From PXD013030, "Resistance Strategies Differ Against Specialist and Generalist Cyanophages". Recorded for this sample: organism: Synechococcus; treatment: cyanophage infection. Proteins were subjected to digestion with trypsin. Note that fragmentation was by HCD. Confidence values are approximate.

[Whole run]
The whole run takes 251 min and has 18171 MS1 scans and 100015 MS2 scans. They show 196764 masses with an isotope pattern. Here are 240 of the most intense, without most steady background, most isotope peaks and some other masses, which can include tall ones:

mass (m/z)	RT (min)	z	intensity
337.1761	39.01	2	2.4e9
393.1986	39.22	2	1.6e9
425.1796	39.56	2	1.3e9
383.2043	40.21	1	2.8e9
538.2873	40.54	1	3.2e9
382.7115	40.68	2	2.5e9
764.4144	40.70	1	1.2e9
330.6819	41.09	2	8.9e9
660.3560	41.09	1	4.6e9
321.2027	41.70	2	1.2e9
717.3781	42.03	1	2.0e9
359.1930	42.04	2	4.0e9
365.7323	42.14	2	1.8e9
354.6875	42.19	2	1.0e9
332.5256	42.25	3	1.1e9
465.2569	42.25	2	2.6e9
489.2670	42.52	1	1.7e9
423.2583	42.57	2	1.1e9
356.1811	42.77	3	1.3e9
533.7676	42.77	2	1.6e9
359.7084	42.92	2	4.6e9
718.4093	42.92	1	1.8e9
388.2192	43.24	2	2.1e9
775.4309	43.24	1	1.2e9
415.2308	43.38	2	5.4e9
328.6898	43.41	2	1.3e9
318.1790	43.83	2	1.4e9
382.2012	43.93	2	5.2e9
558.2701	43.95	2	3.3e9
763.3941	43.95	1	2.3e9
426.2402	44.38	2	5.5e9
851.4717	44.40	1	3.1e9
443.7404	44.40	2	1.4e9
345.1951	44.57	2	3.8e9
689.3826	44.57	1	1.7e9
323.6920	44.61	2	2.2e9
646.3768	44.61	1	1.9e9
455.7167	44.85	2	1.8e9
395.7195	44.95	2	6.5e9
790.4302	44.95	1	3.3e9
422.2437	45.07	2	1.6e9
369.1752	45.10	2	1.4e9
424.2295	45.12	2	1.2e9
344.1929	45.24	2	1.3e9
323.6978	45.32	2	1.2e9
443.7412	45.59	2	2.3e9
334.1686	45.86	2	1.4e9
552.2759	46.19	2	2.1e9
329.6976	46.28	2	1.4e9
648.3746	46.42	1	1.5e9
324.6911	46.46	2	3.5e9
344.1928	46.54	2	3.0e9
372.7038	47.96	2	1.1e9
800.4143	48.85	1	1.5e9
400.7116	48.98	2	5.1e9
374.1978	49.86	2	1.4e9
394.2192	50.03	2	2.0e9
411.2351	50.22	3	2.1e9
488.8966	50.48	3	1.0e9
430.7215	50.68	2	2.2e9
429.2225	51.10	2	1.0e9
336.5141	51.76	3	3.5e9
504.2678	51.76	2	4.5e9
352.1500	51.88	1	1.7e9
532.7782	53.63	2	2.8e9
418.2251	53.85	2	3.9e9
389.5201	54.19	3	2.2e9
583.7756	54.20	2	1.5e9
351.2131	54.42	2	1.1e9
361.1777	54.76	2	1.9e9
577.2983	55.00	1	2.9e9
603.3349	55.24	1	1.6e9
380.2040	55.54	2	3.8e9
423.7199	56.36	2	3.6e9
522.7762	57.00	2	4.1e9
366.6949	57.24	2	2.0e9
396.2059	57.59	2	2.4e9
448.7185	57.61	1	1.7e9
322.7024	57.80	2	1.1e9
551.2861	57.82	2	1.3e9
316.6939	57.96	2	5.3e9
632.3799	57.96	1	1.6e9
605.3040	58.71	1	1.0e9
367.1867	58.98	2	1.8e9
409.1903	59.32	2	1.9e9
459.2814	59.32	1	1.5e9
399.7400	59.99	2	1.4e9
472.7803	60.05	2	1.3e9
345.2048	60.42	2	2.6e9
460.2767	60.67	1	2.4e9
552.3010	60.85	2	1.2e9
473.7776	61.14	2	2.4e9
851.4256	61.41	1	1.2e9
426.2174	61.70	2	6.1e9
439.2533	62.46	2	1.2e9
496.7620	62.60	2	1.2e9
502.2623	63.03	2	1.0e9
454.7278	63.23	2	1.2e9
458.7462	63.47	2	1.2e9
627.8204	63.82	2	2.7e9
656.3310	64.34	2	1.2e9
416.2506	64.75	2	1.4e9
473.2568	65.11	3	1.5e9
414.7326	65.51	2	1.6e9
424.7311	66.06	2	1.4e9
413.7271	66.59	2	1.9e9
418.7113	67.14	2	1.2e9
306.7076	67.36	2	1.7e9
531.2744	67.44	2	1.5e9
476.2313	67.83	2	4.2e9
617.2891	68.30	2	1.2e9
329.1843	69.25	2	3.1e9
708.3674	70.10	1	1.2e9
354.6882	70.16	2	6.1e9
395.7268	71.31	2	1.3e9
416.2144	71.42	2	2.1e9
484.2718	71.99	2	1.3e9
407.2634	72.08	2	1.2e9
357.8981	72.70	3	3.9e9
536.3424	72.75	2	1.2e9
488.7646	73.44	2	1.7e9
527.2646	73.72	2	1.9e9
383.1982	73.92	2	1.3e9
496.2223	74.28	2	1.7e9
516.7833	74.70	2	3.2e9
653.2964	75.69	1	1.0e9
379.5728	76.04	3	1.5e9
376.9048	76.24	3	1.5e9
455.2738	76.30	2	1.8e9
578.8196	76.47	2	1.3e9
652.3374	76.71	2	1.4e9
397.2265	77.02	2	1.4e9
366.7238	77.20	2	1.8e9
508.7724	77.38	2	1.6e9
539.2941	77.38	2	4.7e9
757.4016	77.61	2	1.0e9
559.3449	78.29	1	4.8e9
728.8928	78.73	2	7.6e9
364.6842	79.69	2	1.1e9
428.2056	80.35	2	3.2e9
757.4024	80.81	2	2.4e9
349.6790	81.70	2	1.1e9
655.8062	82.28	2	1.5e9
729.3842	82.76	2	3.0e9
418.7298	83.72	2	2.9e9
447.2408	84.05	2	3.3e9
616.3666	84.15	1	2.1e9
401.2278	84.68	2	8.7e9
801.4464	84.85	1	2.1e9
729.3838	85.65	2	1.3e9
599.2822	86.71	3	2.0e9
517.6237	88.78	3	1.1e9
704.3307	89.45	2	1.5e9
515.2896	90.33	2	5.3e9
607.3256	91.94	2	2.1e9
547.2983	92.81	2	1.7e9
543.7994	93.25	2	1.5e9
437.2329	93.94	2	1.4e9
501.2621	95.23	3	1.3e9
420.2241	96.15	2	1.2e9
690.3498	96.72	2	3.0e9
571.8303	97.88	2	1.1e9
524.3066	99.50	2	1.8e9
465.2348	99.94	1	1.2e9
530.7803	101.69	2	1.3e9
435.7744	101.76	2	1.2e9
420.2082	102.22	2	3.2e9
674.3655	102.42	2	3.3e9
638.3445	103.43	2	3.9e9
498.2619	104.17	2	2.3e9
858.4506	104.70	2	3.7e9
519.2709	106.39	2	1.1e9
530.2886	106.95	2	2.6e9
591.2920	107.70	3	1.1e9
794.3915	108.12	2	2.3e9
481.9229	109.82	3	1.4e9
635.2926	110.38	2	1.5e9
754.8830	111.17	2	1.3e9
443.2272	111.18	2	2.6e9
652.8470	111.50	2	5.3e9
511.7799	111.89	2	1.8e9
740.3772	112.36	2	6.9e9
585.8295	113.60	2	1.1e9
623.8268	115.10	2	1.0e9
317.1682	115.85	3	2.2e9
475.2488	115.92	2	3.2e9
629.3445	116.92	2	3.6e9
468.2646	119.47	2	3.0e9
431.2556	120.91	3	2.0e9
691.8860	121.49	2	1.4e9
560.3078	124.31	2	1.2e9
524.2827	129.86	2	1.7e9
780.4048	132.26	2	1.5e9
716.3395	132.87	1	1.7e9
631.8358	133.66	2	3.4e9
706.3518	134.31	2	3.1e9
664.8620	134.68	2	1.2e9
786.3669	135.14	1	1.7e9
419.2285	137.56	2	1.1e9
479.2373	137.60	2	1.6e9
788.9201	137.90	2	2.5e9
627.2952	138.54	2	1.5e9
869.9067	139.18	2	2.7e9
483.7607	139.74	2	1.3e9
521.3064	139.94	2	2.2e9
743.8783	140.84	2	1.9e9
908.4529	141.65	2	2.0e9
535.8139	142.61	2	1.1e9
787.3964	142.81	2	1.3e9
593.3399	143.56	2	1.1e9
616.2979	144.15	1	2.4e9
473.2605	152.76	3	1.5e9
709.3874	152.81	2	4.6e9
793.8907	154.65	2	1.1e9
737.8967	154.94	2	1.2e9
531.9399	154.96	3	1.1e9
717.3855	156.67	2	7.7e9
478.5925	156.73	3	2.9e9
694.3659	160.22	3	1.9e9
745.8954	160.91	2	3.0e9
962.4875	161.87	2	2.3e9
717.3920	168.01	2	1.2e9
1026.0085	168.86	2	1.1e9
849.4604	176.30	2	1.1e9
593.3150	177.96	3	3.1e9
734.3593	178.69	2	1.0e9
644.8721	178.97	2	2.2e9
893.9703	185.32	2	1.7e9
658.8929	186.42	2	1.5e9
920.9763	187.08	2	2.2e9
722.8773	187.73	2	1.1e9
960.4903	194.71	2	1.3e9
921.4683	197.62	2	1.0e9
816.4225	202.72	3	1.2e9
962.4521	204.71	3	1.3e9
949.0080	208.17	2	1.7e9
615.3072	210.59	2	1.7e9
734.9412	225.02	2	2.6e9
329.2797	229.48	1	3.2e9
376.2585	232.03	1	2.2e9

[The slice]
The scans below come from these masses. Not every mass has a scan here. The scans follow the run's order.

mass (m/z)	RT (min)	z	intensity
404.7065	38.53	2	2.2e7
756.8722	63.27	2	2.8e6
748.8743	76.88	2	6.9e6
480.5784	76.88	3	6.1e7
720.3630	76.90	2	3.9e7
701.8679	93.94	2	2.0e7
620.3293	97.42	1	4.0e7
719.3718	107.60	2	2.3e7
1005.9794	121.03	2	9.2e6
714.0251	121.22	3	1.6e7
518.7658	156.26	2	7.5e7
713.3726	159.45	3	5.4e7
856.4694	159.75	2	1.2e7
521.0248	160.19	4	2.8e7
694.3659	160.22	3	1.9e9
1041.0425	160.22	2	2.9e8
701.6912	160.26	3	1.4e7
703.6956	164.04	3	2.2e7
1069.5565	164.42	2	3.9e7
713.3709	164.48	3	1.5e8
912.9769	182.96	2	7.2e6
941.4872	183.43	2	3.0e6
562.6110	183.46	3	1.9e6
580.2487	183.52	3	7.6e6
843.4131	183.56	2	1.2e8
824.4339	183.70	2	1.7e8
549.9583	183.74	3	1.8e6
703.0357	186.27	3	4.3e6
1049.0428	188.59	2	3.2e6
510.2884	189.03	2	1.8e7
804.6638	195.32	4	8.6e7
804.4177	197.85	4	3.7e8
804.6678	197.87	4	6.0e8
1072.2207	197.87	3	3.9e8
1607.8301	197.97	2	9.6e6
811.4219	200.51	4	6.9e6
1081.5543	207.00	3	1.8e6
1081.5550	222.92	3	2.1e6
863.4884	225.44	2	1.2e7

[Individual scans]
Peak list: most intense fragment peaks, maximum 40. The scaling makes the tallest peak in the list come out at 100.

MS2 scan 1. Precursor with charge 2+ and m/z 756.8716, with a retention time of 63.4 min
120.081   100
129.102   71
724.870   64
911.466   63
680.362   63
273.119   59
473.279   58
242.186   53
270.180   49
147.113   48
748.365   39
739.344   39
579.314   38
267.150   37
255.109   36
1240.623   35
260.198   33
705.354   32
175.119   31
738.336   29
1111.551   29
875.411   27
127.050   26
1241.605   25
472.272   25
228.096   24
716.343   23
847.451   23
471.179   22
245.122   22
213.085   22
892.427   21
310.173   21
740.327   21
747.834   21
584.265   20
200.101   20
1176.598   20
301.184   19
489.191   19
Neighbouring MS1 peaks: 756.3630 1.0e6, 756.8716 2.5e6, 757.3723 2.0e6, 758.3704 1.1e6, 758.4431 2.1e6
Candidate: (+57.02)-NTESLGM(+15.99)KPTAYK
Probability: 0.65
Fragment assignments: 129.102 is y1-H2O; 724.870 is parent-CH4SO++; 911.466 is y8; 273.119 is b2; 147.113 is y1; 748.365 is parent-NH3++; 579.314 is y5; 255.109 is b2-H2O; 1240.623 is y11; 471.179 is b4-H2O; 245.122 is a2; 310.173 is y2; 584.265 is b5-H2O; 489.191 is b4

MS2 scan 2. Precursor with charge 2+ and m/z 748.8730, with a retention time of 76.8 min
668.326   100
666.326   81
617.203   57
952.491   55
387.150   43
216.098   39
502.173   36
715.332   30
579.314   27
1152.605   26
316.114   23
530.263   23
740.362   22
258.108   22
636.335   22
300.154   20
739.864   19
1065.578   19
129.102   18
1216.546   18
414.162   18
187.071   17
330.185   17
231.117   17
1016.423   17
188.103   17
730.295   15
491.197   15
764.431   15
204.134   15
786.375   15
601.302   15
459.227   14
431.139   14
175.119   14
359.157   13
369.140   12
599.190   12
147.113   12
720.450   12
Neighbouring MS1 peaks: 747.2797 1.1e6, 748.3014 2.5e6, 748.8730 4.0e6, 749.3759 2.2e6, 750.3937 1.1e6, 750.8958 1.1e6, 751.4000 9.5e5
Candidate: NTESLGMK(+57.02)PTAYK
Probability: 0.65
Fragment assignments: 952.491 is y8; 216.098 is b2; 579.314 is y5; 1152.605 is y10; 740.362 is parent-NH3++; 739.864 is parent-H2O++; 1065.578 is y9; 129.102 is y1-H2O; 414.162 is b4-H2O; 188.103 is a2; 764.431 is y6; 147.113 is y1

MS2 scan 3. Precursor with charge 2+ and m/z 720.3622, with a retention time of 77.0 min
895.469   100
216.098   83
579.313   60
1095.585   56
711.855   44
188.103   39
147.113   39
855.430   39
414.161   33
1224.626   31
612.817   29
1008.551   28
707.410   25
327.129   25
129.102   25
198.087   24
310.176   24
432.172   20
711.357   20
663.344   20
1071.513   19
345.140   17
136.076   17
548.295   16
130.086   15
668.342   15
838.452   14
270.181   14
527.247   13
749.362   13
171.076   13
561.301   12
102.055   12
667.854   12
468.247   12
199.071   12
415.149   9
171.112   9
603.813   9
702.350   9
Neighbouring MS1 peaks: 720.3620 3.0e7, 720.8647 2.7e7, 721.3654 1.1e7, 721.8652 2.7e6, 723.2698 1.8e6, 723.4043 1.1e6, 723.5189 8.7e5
Candidate: NTESLGMKPTAYK
Probability: 0.99
Fragment assignments: 895.469 is y8; 216.098 is b2; 579.313 is y5; 1095.585 is y10; 711.855 is parent-NH3++; 188.103 is a2; 147.113 is y1; 414.161 is b4-H2O; 1224.626 is y11; 612.817 is y11++; 1008.551 is y9; 707.410 is y6; 327.129 is b3-H2O; 129.102 is y1-H2O; 198.087 is b2-H2O; 310.176 is y2; 432.172 is b4; 711.357 is parent-H2O++; 663.344 is y12++; 345.140 is b3; 136.076 is imm Y; 548.295 is y10++; 130.086 is y1-NH3; 838.452 is y7; 527.247 is b5-H2O; 561.301 is y5-H2O; 102.055 is imm E; 199.071 is b2-NH3; 415.149 is b4-NH3; 171.112 is int LG; 603.813 is y11-H2O++

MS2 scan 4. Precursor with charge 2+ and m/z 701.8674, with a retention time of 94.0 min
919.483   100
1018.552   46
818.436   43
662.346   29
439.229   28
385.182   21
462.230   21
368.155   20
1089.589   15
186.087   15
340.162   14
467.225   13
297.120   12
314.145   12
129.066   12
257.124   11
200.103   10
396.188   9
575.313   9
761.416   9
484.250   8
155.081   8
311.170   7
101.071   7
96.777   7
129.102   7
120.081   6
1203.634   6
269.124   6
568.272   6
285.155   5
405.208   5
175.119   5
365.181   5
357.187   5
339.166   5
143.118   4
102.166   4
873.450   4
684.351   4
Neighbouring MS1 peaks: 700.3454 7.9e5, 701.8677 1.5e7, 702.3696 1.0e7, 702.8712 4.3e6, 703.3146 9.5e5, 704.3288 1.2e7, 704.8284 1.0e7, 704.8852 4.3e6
Candidate: GAANAVTGVSLGGSNK
Probability: 0.99
Fragment assignments: 919.483 is y10; 1018.552 is y11; 818.436 is y9; 662.346 is y7; 385.182 is b5; 462.230 is y5; 368.155 is b5-NH3; 1089.589 is y12; 186.087 is int AN; 467.225 is b6-NH3; 297.120 is b4-NH3; 314.145 is b4; 129.066 is b2; 257.124 is int AAN; 200.103 is b3; 575.313 is y6; 761.416 is y8; 484.250 is b6; 101.071 is a2; 129.102 is y1-H2O; 1203.634 is y13; 568.272 is b7-NH3; 285.155 is int NAV; 405.208 is y4; 357.187 is a5

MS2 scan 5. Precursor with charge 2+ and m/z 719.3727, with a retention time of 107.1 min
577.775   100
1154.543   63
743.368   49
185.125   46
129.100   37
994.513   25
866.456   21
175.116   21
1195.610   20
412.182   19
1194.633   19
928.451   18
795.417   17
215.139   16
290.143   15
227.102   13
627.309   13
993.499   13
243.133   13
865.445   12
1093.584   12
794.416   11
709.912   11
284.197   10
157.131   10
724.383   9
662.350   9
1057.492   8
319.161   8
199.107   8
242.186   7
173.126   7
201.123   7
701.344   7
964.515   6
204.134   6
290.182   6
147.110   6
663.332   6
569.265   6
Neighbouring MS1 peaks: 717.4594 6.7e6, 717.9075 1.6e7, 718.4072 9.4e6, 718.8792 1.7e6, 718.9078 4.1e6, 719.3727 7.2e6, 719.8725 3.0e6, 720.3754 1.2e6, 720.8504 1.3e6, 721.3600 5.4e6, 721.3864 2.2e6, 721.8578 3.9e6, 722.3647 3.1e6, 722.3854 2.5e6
Candidate: LAVPEGQPQIDDR
Probability: 0.99
Fragment assignments: 577.775 is y10++; 1154.543 is y10; 743.368 is y6; 185.125 is b2; 175.116 is y1; 412.182 is int PEGQ; 928.451 is y8; 290.143 is y2; 227.102 is int PE; 627.309 is y11++; 284.197 is b3; 157.131 is a2; 1057.492 is y9; 199.107 is int PE-CO; 569.265 is y10-NH3++

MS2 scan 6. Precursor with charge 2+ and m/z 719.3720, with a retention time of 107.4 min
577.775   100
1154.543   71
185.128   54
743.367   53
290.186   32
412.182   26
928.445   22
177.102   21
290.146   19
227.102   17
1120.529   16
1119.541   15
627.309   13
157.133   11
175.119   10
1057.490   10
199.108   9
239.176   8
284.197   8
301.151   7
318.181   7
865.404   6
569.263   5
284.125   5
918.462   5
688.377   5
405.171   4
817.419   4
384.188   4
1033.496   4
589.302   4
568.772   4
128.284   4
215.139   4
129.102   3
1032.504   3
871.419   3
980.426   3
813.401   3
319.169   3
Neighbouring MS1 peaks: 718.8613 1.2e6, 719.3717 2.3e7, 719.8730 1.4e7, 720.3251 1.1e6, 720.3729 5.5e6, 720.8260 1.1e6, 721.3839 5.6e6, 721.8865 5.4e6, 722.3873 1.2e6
The same precursor as scan 5 and at about the same time. Recurring here: scan 5's y1, y2, y6, y8, y9, y10, y10++ and y11++.
Candidate: LAVPEGQPQIDDR
Probability: 0.99
Fragment assignments: 577.775 is y10++; 1154.543 is y10; 185.128 is b2; 743.367 is y6; 412.182 is int PEGQ; 928.445 is y8; 290.146 is y2; 227.102 is int PE; 627.309 is y11++; 157.133 is a2; 175.119 is y1; 1057.490 is y9; 199.108 is int PE-CO; 284.197 is b3; 569.263 is y10-NH3++; 284.125 is int PEG; 405.171 is y3; 568.772 is y10-H2O++; 871.419 is y7

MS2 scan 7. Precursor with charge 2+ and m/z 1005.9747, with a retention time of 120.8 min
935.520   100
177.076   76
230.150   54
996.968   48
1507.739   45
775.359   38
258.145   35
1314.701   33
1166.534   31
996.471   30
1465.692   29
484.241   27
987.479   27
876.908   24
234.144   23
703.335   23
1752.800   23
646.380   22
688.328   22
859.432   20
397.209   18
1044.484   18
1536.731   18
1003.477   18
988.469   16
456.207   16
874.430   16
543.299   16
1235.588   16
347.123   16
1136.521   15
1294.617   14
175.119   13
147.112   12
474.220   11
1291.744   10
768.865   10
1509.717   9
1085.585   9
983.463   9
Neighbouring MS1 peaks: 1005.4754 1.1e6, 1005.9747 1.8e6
Candidate: no peptide assigned

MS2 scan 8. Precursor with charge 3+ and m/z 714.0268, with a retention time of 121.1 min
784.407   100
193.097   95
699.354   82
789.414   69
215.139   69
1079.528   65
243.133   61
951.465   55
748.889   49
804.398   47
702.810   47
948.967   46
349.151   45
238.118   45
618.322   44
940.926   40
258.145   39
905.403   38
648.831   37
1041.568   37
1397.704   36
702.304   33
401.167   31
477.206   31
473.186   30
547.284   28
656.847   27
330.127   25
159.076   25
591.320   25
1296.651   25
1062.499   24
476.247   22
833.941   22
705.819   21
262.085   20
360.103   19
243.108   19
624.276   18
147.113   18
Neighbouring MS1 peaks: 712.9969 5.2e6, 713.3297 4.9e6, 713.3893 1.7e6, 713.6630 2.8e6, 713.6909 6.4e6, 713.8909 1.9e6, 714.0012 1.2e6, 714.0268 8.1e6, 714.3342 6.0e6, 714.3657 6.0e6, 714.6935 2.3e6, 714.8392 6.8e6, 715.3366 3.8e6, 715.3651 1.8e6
Candidate: IEDDVAVTN(+0.98)GGHEVLTAAAQK at M+1
Probability: 0.70
Fragment assignments: 784.407 is y16++; 699.354 is y14++; 215.139 is a2; 243.133 is b2; 748.889 is y15++; 948.967 is y19++; 258.145 is y2-NH3; 648.831 is y13++; 1397.704 is y14; 401.167 is int DDVA; 473.186 is b4; 330.127 is int DDV; 591.320 is y12++; 1296.651 is y13; 833.941 is y17++; 360.103 is int EDD; 147.113 is y1

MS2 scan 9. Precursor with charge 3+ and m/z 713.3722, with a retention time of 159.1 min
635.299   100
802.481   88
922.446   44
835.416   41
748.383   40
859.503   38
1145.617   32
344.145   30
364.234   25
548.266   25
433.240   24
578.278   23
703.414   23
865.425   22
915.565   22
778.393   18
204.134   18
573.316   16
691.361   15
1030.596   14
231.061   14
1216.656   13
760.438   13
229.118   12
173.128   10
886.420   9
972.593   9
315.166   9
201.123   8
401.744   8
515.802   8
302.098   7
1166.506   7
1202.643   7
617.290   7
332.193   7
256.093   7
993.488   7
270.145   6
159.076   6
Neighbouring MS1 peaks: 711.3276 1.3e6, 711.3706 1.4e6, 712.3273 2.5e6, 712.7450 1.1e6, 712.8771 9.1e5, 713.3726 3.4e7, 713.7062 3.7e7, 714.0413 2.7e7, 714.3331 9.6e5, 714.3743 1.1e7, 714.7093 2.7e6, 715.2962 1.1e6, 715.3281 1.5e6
Candidate: no confident match

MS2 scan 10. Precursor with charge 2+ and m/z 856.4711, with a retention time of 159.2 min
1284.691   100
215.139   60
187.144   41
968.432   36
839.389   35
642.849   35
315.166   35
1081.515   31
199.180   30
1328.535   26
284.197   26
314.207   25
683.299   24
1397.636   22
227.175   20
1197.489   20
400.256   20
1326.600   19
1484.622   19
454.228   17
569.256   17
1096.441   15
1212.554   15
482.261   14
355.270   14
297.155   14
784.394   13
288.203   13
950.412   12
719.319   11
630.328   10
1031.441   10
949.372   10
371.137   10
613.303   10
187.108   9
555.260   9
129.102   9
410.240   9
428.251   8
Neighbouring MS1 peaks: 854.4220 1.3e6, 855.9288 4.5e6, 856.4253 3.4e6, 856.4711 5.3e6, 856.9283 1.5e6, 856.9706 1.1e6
Candidate: SVAGIPNSGVIQVSDLR
Probability: 0.80
Fragment assignments: 1284.691 is y12; 642.849 is y12++; 315.166 is b4; 400.256 is a5; 297.155 is b4-H2O; 288.203 is y2; 187.108 is b2; 410.240 is b5-H2O; 428.251 is b5

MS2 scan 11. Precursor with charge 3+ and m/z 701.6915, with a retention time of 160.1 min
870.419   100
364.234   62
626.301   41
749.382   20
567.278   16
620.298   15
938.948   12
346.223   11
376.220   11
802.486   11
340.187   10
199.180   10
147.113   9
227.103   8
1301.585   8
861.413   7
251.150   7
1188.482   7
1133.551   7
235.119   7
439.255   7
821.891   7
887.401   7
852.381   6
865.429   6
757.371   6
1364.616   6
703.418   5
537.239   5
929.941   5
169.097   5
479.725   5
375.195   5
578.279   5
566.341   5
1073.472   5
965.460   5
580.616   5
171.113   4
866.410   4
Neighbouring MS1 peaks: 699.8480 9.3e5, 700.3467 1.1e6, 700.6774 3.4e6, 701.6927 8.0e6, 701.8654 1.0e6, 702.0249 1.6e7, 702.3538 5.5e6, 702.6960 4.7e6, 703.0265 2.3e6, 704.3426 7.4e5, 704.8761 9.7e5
Candidate: LLHPELVIDDASSLSDTQK with a sodium ion in place of a proton (+21.982 Da) (unlocalised)
Probability: 0.90
Fragment assignments: 870.419 is y16++; 364.234 is b3; 626.301 is y17+++; 938.948 is y17++; 346.223 is b3-H2O; 376.220 is y3; 802.486 is b7; 340.187 is int PEL; 199.180 is a2; 147.113 is y1; 227.103 is int PE; 1301.585 is y12; 861.413 is y16-H2O++; 251.150 is int LH; 235.119 is int HP; 439.255 is int PELV; 821.891 is y15++; 887.401 is y8; 757.371 is y14++; 703.418 is b6; 537.239 is y10++; 929.941 is y17-H2O++; 479.725 is y9++; 1073.472 is y10; 580.616 is y16+++

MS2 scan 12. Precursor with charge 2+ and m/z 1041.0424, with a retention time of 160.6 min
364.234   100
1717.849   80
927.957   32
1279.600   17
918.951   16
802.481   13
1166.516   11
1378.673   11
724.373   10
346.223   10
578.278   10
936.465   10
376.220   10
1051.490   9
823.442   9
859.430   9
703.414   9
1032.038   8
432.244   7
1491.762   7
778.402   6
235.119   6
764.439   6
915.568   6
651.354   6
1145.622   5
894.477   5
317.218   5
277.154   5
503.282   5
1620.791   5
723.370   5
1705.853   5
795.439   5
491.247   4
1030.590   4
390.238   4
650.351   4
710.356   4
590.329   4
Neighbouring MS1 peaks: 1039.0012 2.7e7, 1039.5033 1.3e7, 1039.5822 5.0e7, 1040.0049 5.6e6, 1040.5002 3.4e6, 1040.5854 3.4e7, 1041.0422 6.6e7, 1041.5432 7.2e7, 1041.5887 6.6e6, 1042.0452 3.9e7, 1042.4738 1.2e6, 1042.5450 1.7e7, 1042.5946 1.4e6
Against scan 11, this peptide measures about 21.98 Da lighter. Shared peaks include that scan's b3, b6, b7 and y3. Shifted by that mass, divided by the ion's charge: scan 11's y10 to 1051.490, y12 to 1279.600, y16++ to 859.430, y17++ to 927.957.
Candidate: LLHPELVIDDASSLSDTQK
Probability: 0.99
Fragment assignments: 364.234 is b3; 1717.849 is y16; 927.957 is y17++; 1279.600 is y12; 918.951 is y17-H2O++; 802.481 is b7; 1166.516 is y11; 1378.673 is y13; 346.223 is b3-H2O; 578.278 is y5; 936.465 is y9; 376.220 is y3; 1051.490 is y10; 859.430 is y16++; 703.414 is b6; 1032.038 is parent-H2O++; 1491.762 is y14; 778.402 is y7; 235.119 is int HP; 915.568 is b8; 1145.622 is b10; 1620.791 is y15; 1705.853 is b16; 491.247 is y4; 1030.590 is b9; 590.329 is b5

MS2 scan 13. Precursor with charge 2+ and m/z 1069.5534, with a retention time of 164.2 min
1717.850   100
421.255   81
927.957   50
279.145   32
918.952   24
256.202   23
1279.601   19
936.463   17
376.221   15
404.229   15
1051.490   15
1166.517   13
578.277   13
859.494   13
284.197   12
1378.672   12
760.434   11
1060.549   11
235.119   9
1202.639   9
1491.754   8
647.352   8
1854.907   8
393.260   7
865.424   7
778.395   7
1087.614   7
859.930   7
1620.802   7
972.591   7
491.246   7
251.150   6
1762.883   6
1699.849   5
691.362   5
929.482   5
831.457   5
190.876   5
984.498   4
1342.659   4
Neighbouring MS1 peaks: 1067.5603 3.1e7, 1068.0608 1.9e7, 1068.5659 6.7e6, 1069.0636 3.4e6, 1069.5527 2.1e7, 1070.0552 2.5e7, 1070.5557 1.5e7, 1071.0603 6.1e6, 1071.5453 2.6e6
Relative to scan 12, the neutral mass is about 57.02 Da heavier. Recurring here: scan 12's y10, y11, y12, y13, y14, y15, y16 and y17++. Shifted by that mass: scan 12's b3 to 421.255, b5 to 647.352, b6 to 760.434, b8 to 972.591, b9 to 1087.614.
Candidate: (+57.02)-LLHPELVIDDASSLSDTQK
Probability: 0.90
Fragment assignments: 1717.850 is y16; 421.255 is b3; 927.957 is y17++; 918.952 is y17-H2O++; 256.202 is a2; 1279.601 is y12; 936.463 is y9; 376.221 is y3; 1051.490 is y10; 1166.517 is y11; 578.277 is y5; 284.197 is b2; 1378.672 is y13; 760.434 is b6; 1060.549 is parent-H2O++; 235.119 is int HP; 1202.639 is b10; 1491.754 is y14; 647.352 is b5; 1854.907 is y17; 393.260 is a3; 865.424 is y8; 778.395 is y7; 1087.614 is b9; 1620.802 is y15; 972.591 is b8; 491.246 is y4; 251.150 is int LH; 1762.883 is b16; 1699.849 is y16-H2O; 691.362 is y6; 984.498 is y18++

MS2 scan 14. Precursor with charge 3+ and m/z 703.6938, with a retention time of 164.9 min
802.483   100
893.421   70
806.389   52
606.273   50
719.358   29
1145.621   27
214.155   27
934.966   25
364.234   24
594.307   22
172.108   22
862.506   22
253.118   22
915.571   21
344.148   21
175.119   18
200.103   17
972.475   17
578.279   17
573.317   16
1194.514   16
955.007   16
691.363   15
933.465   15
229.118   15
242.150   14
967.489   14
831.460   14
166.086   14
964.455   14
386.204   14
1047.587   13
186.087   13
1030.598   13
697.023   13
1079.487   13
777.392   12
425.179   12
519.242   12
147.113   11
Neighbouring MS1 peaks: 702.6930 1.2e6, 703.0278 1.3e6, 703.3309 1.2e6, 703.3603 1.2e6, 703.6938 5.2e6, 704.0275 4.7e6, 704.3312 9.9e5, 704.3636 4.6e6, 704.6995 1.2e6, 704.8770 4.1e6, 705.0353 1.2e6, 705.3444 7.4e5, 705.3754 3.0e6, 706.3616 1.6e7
Compared with scan 12, the neutral mass is about 27.99 Da heavier. Shared peaks include scan 12's b3, b7, b8, b9 and b10. Shifted by that mass: that scan's y4 to 519.242, y5 to 606.273, y7 to 806.389, y9 to 964.455, y10 to 1079.487.
Candidate: LLHPELVIDDASSLSDT(+27.99)QK
Probability: 0.80
Fragment assignments: 802.483 is b7; 893.421 is y8; 806.389 is y7; 606.273 is y5; 719.358 is y6; 1145.621 is b10; 364.234 is b3; 915.571 is b8; 344.148 is int IDD; 573.317 is b10++; 1194.514 is y11; 229.118 is int ID; 964.455 is y9; 386.204 is y3-H2O; 1030.598 is b9; 1079.487 is y10; 519.242 is y4; 147.113 is y1

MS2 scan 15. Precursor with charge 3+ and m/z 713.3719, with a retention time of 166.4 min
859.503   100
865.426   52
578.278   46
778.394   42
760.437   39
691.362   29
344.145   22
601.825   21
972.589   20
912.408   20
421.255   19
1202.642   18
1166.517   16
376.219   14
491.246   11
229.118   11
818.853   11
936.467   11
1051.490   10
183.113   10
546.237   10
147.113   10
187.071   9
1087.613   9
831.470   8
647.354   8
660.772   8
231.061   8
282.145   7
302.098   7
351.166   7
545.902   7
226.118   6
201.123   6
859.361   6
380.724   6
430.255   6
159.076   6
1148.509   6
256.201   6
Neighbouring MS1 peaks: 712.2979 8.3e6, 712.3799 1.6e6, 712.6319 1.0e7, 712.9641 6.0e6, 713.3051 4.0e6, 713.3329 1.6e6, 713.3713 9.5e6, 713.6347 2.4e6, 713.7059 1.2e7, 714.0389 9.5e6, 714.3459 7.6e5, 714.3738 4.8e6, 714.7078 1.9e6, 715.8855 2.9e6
Candidate: LLH(+57.02)PELVIDDASSLSDTQK
Probability: 0.35
Alternative assignments: (+57.02)-LLHPELVIDDASSLSDTQK - 0.35
Fragment assignments under the best match: 859.503 is b7; 865.426 is y8; 578.278 is y5; 778.394 is y7; 760.437 is b6; 691.362 is y6; 344.145 is int IDD; 601.825 is b10++; 972.589 is b8; 421.255 is b3; 1202.642 is b10; 1166.517 is y11; 376.219 is y3; 491.246 is y4; 229.118 is int ID; 936.467 is y9; 1051.490 is y10; 183.113 is int SL-H2O; 147.113 is y1; 187.071 is int DA; 1087.613 is b9; 647.354 is b5; 231.061 is int DD; 302.098 is int DDA; 201.123 is int SL; 380.724 is b6++; 430.255 is b7++; 159.076 is int AS; 1148.509 is y11-H2O

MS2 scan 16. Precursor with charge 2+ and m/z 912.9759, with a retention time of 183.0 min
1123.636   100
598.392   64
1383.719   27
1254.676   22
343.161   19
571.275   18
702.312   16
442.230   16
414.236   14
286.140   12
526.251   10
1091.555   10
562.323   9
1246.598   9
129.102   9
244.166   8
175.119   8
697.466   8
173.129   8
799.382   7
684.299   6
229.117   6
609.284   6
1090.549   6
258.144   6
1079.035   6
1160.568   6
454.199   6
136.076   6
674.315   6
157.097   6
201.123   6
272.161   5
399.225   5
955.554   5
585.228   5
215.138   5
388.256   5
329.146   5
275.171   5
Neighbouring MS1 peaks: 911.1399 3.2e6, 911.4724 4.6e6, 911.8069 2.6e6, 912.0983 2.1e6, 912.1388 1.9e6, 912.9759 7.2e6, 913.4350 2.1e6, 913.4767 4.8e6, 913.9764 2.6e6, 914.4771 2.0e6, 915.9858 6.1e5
Candidate: GDLGVEMPAEEVPLLQK
Probability: 0.99
Fragment assignments: 1123.636 is y10; 598.392 is y5; 1383.719 is y12; 1254.676 is y11; 343.161 is b4; 571.275 is b6; 702.312 is b7; 442.230 is b5; 414.236 is a5; 286.140 is b3; 526.251 is int PAEEV; 562.323 is y10++; 129.102 is y1-H2O; 697.466 is y6; 684.299 is b7-H2O; 229.117 is int DL; 258.144 is a3; 674.315 is a7; 157.097 is int GV; 201.123 is int DL-CO; 399.225 is int LGVE; 955.554 is y8; 388.256 is y3; 275.171 is y2

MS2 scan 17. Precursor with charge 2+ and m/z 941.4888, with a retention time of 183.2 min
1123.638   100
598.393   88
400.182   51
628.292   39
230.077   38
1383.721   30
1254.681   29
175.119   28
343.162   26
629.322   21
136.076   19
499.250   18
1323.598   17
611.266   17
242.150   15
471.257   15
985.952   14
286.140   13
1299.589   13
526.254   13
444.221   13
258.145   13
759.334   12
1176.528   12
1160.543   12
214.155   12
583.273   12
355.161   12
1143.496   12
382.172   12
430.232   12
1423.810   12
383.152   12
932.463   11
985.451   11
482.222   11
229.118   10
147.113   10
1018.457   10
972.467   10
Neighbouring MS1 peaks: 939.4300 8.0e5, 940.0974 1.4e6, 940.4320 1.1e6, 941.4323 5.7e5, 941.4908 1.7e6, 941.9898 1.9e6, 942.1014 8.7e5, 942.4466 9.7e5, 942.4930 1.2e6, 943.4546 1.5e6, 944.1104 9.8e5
Relative to scan 16, the neutral mass is about 57.03 Da heavier. The peaks in common include that scan's y5, y10, y11 and y12. Moved by the same mass: that scan's b3 to 343.162, b4 to 400.182, b5 to 499.250, b6 to 628.292, b7 to 759.334.
Candidate: (+57.02)-GDLGVEMPAEEVPLLQK
Probability: 0.55
Alternative assignments: GD(+57.02)LGVEMPAEEVPLLQK - 0.15
Fragment assignments under the best match: 1123.638 is y10; 598.393 is y5; 400.182 is b4; 628.292 is b6; 230.077 is b2; 1383.721 is y12; 1254.681 is y11; 343.162 is b3; 499.250 is b5; 242.150 is int LQ; 471.257 is a5; 286.140 is int DLG; 526.254 is int PAEEV; 258.145 is y2-NH3; 759.334 is b7; 214.155 is int LQ-CO; 382.172 is b4-H2O; 229.118 is int DL; 147.113 is y1

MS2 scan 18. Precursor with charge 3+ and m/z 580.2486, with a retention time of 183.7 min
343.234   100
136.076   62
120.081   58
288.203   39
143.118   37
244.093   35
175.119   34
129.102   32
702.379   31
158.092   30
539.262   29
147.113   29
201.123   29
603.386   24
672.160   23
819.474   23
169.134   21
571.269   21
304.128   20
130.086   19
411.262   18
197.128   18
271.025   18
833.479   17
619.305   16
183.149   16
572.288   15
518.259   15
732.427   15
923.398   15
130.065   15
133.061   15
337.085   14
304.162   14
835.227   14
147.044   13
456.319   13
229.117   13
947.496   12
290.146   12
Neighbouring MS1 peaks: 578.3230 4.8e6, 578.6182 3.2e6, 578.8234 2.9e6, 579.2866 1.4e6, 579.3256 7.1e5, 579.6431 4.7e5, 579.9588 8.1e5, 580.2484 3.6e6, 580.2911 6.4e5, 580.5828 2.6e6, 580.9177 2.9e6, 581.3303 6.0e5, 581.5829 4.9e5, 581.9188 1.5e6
Candidate: DQNFNYATEFIPVK plus an iron(III) ion in place of three protons (+52.911 Da), site not determined
Probability: 0.90
Fragment assignments: 343.234 is y3; 136.076 is imm Y; 120.081 is imm F; 129.102 is y1-H2O; 147.113 is y1; 603.386 is y5; 672.160 is b5; 130.086 is y1-NH3; 833.479 is y7; 732.427 is y6; 835.227 is b6; 456.319 is y4

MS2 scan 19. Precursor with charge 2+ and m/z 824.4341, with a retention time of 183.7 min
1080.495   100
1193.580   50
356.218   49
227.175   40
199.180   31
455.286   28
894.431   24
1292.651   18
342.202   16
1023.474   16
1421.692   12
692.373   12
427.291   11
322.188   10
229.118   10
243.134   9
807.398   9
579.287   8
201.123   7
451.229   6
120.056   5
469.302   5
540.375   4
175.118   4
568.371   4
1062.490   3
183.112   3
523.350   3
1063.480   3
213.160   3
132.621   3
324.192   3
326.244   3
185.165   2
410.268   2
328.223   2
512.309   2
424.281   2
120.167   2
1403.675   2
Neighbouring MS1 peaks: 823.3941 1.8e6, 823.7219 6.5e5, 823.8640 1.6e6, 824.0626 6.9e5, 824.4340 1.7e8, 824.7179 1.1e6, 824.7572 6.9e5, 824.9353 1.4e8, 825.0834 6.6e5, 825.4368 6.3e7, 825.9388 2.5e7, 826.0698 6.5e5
Candidate: LLEVLGESDIQEFR
Probability: 0.99
Fragment assignments: 1080.495 is y9; 1193.580 is y10; 356.218 is b3; 227.175 is b2; 199.180 is a2; 455.286 is b4; 894.431 is y7; 1292.651 is y11; 342.202 is int LEV; 1023.474 is y8; 1421.692 is y12; 692.373 is y5; 427.291 is a4; 322.188 is y2; 229.118 is int EV; 243.134 is int LE; 807.398 is y6; 579.287 is y4; 201.123 is int EV-CO; 451.229 is y3; 540.375 is a5; 175.118 is y1; 568.371 is b5; 1062.490 is y9-H2O; 213.160 is int VL; 324.192 is int LEV-H2O; 185.165 is int VL-CO; 328.223 is a3; 1403.675 is y12-H2O

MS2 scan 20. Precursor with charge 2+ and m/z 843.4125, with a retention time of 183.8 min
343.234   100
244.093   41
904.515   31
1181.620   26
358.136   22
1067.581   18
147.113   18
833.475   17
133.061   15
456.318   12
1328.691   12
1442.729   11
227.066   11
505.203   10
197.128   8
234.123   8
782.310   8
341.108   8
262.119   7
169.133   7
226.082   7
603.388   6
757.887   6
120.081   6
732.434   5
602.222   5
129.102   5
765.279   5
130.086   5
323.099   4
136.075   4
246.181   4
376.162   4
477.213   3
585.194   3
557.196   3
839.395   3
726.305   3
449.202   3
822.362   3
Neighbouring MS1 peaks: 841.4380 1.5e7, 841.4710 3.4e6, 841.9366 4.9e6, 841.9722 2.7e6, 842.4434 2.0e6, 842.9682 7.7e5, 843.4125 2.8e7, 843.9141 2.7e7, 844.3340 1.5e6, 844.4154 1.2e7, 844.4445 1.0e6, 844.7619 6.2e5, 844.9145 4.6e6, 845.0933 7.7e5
Relative to scan 18, this peptide measures about 52.91 Da lighter. Shared peaks include scan 18's y1, y3, y4, y5, y6 and y7. Moved by the same mass: scan 18's b6 to 782.310.
Candidate: DQNFNYATEFIPVK
Probability: 0.99
Fragment assignments: 343.234 is y3; 244.093 is b2; 904.515 is y8; 1181.620 is y10; 358.136 is b3; 1067.581 is y9; 147.113 is y1; 833.475 is y7; 456.318 is y4; 1328.691 is y11; 1442.729 is y12; 227.066 is b2-NH3; 505.203 is b4; 197.128 is int PV; 234.123 is int NF-CO; 782.310 is b6; 341.108 is b3-NH3; 262.119 is int NF; 169.133 is int PV-CO; 226.082 is b2-H2O; 603.388 is y5; 120.081 is imm F; 732.434 is y6; 602.222 is b5-NH3; 129.102 is y1-H2O; 765.279 is b6-NH3; 130.086 is y1-NH3; 136.075 is imm Y; 246.181 is y2; 376.162 is int NFN; 449.202 is int ATEF

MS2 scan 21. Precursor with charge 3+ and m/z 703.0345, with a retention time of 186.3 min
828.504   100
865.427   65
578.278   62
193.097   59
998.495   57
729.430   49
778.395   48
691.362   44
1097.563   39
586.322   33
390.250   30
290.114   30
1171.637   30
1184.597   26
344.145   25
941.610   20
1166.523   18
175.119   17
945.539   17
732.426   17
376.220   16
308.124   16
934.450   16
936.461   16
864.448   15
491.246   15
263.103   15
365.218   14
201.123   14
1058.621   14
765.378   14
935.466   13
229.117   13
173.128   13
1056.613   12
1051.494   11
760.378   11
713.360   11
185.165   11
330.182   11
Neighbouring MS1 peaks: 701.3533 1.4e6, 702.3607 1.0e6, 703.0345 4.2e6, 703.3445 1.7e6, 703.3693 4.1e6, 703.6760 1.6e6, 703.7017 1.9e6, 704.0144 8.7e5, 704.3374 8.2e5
Relative to scan 12, this peptide measures about 26.01 Da heavier. Shared peaks include scan 12's y3, y4, y5, y7, y9, y10 and y11. Shifted by that mass: scan 12's b3 to 390.250, b6 to 729.430, b7 to 828.504, b9 to 1056.613, b10 to 1171.637.
Candidate: (+26.02)-LLHPELVIDDASSLSDTQK
Probability: 0.70
Fragment assignments: 828.504 is b7; 865.427 is y8; 578.278 is y5; 729.430 is b6; 778.395 is y7; 691.362 is y6; 586.322 is b10++; 390.250 is b3; 1171.637 is b10; 344.145 is int IDD; 1166.523 is y11; 376.220 is y3; 936.461 is y9; 491.246 is y4; 365.218 is b6++; 201.123 is int SL; 229.117 is int ID; 173.128 is int SL-CO; 1056.613 is b9; 1051.494 is y10; 760.378 is y7-H2O

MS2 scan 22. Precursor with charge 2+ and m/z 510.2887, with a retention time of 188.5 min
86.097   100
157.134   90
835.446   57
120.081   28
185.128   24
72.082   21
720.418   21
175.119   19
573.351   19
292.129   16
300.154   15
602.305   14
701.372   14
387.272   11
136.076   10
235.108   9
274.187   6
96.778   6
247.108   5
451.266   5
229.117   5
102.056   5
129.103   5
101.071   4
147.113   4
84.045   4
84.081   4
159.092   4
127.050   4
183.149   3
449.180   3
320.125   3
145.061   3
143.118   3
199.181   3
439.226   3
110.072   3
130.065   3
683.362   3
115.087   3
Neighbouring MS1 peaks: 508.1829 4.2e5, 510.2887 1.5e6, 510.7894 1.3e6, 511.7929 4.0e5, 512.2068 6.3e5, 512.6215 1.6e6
Candidate: AIDFWLVR
Probability: 0.99
Fragment assignments: 86.097 is imm L/I; 157.134 is a2; 835.446 is y6; 120.081 is imm F; 185.128 is b2; 72.082 is imm V; 720.418 is y5; 175.119 is y1; 573.351 is y4; 300.154 is b3; 387.272 is y3; 274.187 is y2; 229.117 is int ID; 159.092 is imm W; 449.180 is int DFW

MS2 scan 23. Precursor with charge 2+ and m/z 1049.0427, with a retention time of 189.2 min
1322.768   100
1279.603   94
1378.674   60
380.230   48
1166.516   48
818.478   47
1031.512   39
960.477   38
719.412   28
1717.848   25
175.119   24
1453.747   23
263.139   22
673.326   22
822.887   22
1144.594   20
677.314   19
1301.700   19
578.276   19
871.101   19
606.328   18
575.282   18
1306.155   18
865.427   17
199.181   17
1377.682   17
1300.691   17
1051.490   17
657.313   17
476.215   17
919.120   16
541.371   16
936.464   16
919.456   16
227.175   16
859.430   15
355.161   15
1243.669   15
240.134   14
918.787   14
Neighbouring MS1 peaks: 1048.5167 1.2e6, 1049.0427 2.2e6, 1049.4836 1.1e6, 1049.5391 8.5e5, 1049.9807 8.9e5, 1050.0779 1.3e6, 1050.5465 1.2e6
Compared with scan 12, the neutral mass is about 16.00 Da heavier. The peaks in common include scan 12's y5, y9, y10, y11, y12, y13, y16 and y16++. Moved by the same mass: scan 12's b3 to 380.230, b5 to 606.328, b6 to 719.412, b7 to 818.478.
Candidate: LLH(+15.99)PELVIDDASSLSDTQK
Probability: 0.90
Fragment assignments: 1279.603 is y12; 1378.674 is y13; 380.230 is b3; 1166.516 is y11; 818.478 is b7; 719.412 is b6; 1717.848 is y16; 578.276 is y5; 606.328 is b5; 865.427 is y8; 199.181 is a2; 1051.490 is y10; 936.464 is y9; 227.175 is b2; 859.430 is y16++

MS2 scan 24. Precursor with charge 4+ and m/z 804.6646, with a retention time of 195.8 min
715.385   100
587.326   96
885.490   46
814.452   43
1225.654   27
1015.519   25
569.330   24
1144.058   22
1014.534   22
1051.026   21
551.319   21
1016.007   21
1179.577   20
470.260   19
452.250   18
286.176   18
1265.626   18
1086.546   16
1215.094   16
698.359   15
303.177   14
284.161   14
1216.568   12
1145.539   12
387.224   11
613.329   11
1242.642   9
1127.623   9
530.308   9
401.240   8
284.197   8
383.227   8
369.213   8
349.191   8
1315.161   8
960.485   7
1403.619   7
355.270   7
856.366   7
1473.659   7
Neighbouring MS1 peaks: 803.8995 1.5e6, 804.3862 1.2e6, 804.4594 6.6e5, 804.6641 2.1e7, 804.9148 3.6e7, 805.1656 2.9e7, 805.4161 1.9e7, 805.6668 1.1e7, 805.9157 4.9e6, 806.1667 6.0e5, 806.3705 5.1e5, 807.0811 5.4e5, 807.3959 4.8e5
Candidate: SVVTTVVTAADAAGRFPSQN(+0.98)DLEAVQGNIQR
Probability: 0.75
Alternative assignments: SVVTTVVTAADAAGRFPSQ(+0.98)NDLEAVQGNIQR - 0.15
Fragment assignments under the best match: 715.385 is y6; 587.326 is y5; 885.490 is y8; 814.452 is y7; 1225.654 is b14-H2O; 569.330 is b6-H2O; 1144.058 is y21++; 1014.534 is y9; 1051.026 is y19++; 1179.577 is y22++; 470.260 is b5-H2O; 286.176 is b3; 1265.626 is y24++; 1086.546 is y20++; 1215.094 is y23++; 698.359 is y6-NH3; 303.177 is y2; 387.224 is b4; 1242.642 is y11; 1127.623 is y10; 530.308 is y4; 401.240 is int VVTT; 369.213 is b4-H2O; 1315.161 is b26++

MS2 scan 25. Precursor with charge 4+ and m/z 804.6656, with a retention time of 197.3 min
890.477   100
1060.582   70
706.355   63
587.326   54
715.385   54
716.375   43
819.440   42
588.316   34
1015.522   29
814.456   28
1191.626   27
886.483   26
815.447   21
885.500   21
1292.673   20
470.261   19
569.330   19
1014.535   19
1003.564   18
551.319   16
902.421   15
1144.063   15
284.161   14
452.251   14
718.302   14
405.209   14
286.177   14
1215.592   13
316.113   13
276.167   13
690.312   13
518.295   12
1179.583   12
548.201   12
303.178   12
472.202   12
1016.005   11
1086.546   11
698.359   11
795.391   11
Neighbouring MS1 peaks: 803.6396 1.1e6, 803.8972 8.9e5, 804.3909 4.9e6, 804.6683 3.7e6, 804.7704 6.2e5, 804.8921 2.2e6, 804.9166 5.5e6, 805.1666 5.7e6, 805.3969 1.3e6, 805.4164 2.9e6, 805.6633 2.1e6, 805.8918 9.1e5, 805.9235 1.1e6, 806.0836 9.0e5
Candidate: SVVTTVVTAADAAGRFPSQN(+0.98)DLEAVQGNIQR
Probability: 0.65
Alternative assignments: SVVTTVVTAADAAGRFPSQ(+0.98)NDLEAVQGNIQR - 0.15
Fragment assignments under the best match: 587.326 is y5; 715.385 is y6; 1015.522 is y18++; 814.456 is y7; 885.500 is y8; 470.261 is b5-H2O; 569.330 is b6-H2O; 1014.535 is y9; 1144.063 is y21++; 286.177 is b3; 1179.583 is y22++; 303.178 is y2; 472.202 is int QN(+0.98)DL; 1086.546 is y20++; 698.359 is y6-NH3

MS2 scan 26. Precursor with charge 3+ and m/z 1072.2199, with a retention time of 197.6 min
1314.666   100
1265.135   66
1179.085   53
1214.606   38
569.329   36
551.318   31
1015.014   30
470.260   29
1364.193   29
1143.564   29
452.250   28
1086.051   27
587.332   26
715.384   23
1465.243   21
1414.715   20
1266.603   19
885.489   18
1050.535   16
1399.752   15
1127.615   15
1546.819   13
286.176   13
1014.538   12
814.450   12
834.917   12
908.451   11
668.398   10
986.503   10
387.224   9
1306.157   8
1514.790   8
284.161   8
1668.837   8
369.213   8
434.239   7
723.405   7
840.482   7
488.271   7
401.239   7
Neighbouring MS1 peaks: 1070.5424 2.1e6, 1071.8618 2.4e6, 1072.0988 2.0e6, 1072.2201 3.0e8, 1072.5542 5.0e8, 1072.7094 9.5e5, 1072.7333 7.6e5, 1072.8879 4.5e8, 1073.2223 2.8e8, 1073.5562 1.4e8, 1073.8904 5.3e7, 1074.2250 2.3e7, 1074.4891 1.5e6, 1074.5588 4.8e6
Candidate: SVVTTVVTAADAAGRFPSQNDLEAVQGNIQR
Probability: 0.99
Fragment assignments: 1314.666 is b26++; 1265.135 is y24++; 1179.085 is y22++; 1214.606 is y23++; 569.329 is b6-H2O; 1015.014 is y18++; 470.260 is b5-H2O; 1364.193 is y26++; 1143.564 is y21++; 1086.051 is y20++; 715.384 is y6; 1465.243 is y28++; 1414.715 is y27++; 885.489 is y8; 1050.535 is y19++; 1399.752 is b15; 1127.615 is y10; 1546.819 is b16; 286.176 is b3; 1014.538 is y9; 814.450 is y7; 834.917 is y15++; 908.451 is y16++; 668.398 is b7-H2O; 986.503 is y17++; 387.224 is b4; 1306.157 is b26-NH3++; 1668.837 is y15; 369.213 is b4-H2O; 840.482 is b9-H2O; 488.271 is b5; 401.239 is int VVTT

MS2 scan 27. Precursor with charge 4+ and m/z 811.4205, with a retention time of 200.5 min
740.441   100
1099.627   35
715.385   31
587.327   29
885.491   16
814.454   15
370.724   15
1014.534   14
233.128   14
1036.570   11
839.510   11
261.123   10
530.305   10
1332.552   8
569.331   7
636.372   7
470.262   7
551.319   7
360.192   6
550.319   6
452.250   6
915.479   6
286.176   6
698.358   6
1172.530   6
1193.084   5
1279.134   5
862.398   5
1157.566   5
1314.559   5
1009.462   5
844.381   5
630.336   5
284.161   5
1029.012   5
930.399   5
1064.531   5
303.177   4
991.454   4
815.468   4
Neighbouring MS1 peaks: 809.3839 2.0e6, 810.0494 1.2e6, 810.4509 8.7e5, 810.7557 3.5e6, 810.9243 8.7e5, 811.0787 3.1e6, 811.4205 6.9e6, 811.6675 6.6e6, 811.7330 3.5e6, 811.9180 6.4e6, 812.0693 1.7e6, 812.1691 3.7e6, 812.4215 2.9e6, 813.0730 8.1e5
Candidate: SVVTTVVTAADAAGRFPS(+27.99)QNDLEAVQGNIQR
Probability: 0.35
Fragment assignments: 715.385 is y6; 587.327 is y5; 885.491 is y8; 814.454 is y7; 1014.534 is y9; 530.305 is y4; 569.331 is b6-H2O; 470.262 is b5-H2O; 286.176 is b3; 698.358 is y6-NH3; 1193.084 is y22++; 1279.134 is y24++; 1157.566 is y21++; 1029.012 is y18++; 1064.531 is y19++; 303.177 is y2

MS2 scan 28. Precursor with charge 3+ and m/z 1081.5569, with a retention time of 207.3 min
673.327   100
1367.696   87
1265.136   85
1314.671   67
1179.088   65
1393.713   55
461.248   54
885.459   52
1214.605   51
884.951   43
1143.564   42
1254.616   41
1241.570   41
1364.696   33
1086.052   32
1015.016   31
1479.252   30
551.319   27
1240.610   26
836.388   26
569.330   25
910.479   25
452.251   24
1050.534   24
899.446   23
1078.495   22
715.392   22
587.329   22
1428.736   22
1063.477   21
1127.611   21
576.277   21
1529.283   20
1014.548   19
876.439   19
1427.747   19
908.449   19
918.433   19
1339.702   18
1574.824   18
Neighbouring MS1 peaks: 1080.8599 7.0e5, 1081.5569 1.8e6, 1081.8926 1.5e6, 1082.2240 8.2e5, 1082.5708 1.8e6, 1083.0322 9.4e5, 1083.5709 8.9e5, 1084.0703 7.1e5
Relative to scan 26, this peptide measures about 28.01 Da heavier. The peaks in common include scan 26's y10, y16++, y18++, y19++, y20++, y21++, y22++ and y24++. Moved by the same mass, divided by the ion's charge: scan 26's b15 to 1427.747, b16 to 1574.824, y27++ to 1428.736, y28++ to 1479.252.
Candidate: SVVTT(+27.99)VVTAADAAGRFPSQNDLEAVQGNIQR
Probability: 0.60
Alternative assignments: SVVT(+27.99)TVVTAADAAGRFPSQNDLEAVQGNIQR - 0.20
Fragment assignments under the best match: 1265.136 is y24++; 1314.671 is y25++; 1179.088 is y22++; 1214.605 is b13; 1143.564 is y21++; 1086.052 is y20++; 1015.016 is y18++; 1479.252 is y28++; 1050.534 is y19++; 899.446 is y16-H2O++; 715.392 is y6; 587.329 is y5; 1428.736 is y27++; 1127.611 is y10; 1014.548 is y9; 1427.747 is b15; 908.449 is y16++; 1574.824 is b16

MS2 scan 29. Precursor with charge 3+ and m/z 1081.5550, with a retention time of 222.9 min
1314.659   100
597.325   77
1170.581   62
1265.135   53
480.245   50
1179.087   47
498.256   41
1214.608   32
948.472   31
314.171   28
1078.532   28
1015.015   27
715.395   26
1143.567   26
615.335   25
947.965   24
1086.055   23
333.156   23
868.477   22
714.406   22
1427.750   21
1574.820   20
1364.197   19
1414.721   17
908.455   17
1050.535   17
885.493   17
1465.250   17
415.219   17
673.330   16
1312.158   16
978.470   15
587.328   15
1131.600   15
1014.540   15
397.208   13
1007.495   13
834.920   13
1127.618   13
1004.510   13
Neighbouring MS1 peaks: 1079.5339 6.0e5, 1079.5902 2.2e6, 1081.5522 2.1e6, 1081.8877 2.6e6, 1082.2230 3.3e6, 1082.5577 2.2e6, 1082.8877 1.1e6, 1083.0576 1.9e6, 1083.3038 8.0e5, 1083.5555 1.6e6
Candidate: (+27.99)-SVVTTVVTAADAAGRFPSQNDLEAVQGNIQR
Probability: 0.50
Alternative assignments: S(+27.99)VVTTVVTAADAAGRFPSQNDLEAVQGNIQR - 0.40
Fragment assignments under the best match: 1314.659 is y25++; 597.325 is b6-H2O; 1170.581 is b23-H2O++; 1265.135 is y24++; 1179.087 is y22++; 498.256 is b5-H2O; 314.171 is b3; 1015.015 is y18++; 615.335 is b6; 1086.055 is y20++; 868.477 is b9-H2O; 714.406 is b7; 1427.750 is b15; 1574.820 is b16; 1364.197 is y26++; 1414.721 is y27++; 908.455 is y16++; 1050.535 is y19++; 885.493 is y8; 1465.250 is y28++; 415.219 is b4; 587.328 is y5; 1014.540 is y9; 397.208 is b4-H2O; 834.920 is y15++; 1127.618 is y10

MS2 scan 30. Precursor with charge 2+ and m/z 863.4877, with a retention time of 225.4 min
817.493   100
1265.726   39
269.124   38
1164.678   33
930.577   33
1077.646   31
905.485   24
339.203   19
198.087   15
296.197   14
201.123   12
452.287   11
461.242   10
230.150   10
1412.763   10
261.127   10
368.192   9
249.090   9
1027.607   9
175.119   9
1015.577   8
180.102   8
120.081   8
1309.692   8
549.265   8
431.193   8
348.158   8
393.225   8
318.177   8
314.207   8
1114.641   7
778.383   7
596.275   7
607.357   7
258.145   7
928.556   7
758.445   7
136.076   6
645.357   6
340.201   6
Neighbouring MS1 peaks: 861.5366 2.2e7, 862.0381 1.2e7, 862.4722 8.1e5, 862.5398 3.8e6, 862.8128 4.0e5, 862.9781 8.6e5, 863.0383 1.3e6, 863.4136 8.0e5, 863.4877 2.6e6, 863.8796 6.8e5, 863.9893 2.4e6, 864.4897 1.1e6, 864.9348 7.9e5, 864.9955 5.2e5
Candidate: ISIM(+15.99)TSFLPITLFAR
Probability: 0.99
Fragment assignments: 817.493 is y7; 1265.726 is y11; 1164.678 is y10; 930.577 is y8; 1077.646 is y9; 296.197 is b3-H2O; 201.123 is b2; 461.242 is b4; 1412.763 is y12; 261.127 is int IM(+15.99); 249.090 is int M(+15.99)T; 175.119 is y1; 120.081 is imm F; 348.158 is int SIM(+15.99); 393.225 is y3; 314.207 is b3; 778.383 is b7-H2O; 607.357 is y5

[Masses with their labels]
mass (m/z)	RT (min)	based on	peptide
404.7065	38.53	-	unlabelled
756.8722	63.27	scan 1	(+57.02)-NTESLGM(+15.99)KPTAYK (uncertain)
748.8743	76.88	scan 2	NTESLGMK(+57.02)PTAYK (uncertain)
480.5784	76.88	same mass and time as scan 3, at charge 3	NTESLGMKPTAYK
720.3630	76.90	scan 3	NTESLGMKPTAYK
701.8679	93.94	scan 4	GAANAVTGVSLGGSNK
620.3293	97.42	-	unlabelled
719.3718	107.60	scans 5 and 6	LAVPEGQPQIDDR
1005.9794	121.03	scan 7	unlabelled
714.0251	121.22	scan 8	IEDDVAVTN(+0.98)GGHEVLTAAAQK at M+1 (uncertain)
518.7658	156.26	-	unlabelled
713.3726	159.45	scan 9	unlabelled
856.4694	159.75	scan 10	SVAGIPNSGVIQVSDLR (uncertain)
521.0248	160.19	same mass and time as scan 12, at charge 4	LLHPELVIDDASSLSDTQK
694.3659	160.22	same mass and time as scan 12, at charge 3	LLHPELVIDDASSLSDTQK
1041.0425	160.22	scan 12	LLHPELVIDDASSLSDTQK
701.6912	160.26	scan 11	LLHPELVIDDASSLSDTQK plus a sodium ion in place of a proton (+21.982 Da), site not determined
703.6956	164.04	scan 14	LLHPELVIDDASSLSDT(+27.99)QK (uncertain)
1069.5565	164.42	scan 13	(+57.02)-LLHPELVIDDASSLSDTQK
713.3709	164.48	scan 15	LLH(+57.02)PELVIDDASSLSDTQK (only a guess)
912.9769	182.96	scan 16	GDLGVEMPAEEVPLLQK
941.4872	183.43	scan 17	(+57.02)-GDLGVEMPAEEVPLLQK (uncertain)
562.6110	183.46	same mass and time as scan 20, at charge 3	DQNFNYATEFIPVK
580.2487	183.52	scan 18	DQNFNYATEFIPVK and an iron(III) ion in place of three protons (+52.911 Da), position not fixed by the fragments
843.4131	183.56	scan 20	DQNFNYATEFIPVK
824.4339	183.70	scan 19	LLEVLGESDIQEFR
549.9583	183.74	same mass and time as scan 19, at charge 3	LLEVLGESDIQEFR
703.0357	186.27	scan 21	(+26.02)-LLHPELVIDDASSLSDTQK (uncertain)
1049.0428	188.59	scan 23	LLH(+15.99)PELVIDDASSLSDTQK
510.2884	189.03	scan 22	AIDFWLVR
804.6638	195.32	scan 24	SVVTTVVTAADAAGRFPSQN(+0.98)DLEAVQGNIQR (site uncertain)
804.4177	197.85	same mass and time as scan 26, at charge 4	SVVTTVVTAADAAGRFPSQNDLEAVQGNIQR
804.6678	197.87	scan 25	SVVTTVVTAADAAGRFPSQN(+0.98)DLEAVQGNIQR (uncertain)
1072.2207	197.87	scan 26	SVVTTVVTAADAAGRFPSQNDLEAVQGNIQR
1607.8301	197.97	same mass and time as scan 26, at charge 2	SVVTTVVTAADAAGRFPSQNDLEAVQGNIQR
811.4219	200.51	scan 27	SVVTTVVTAADAAGRFPS(+27.99)QNDLEAVQGNIQR (only a guess)
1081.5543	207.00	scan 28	SVVTT(+27.99)VVTAADAAGRFPSQNDLEAVQGNIQR (uncertain)
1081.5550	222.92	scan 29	(+27.99)-SVVTTVVTAADAAGRFPSQNDLEAVQGNIQR (site uncertain)
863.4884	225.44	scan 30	ISIM(+15.99)TSFLPITLFAR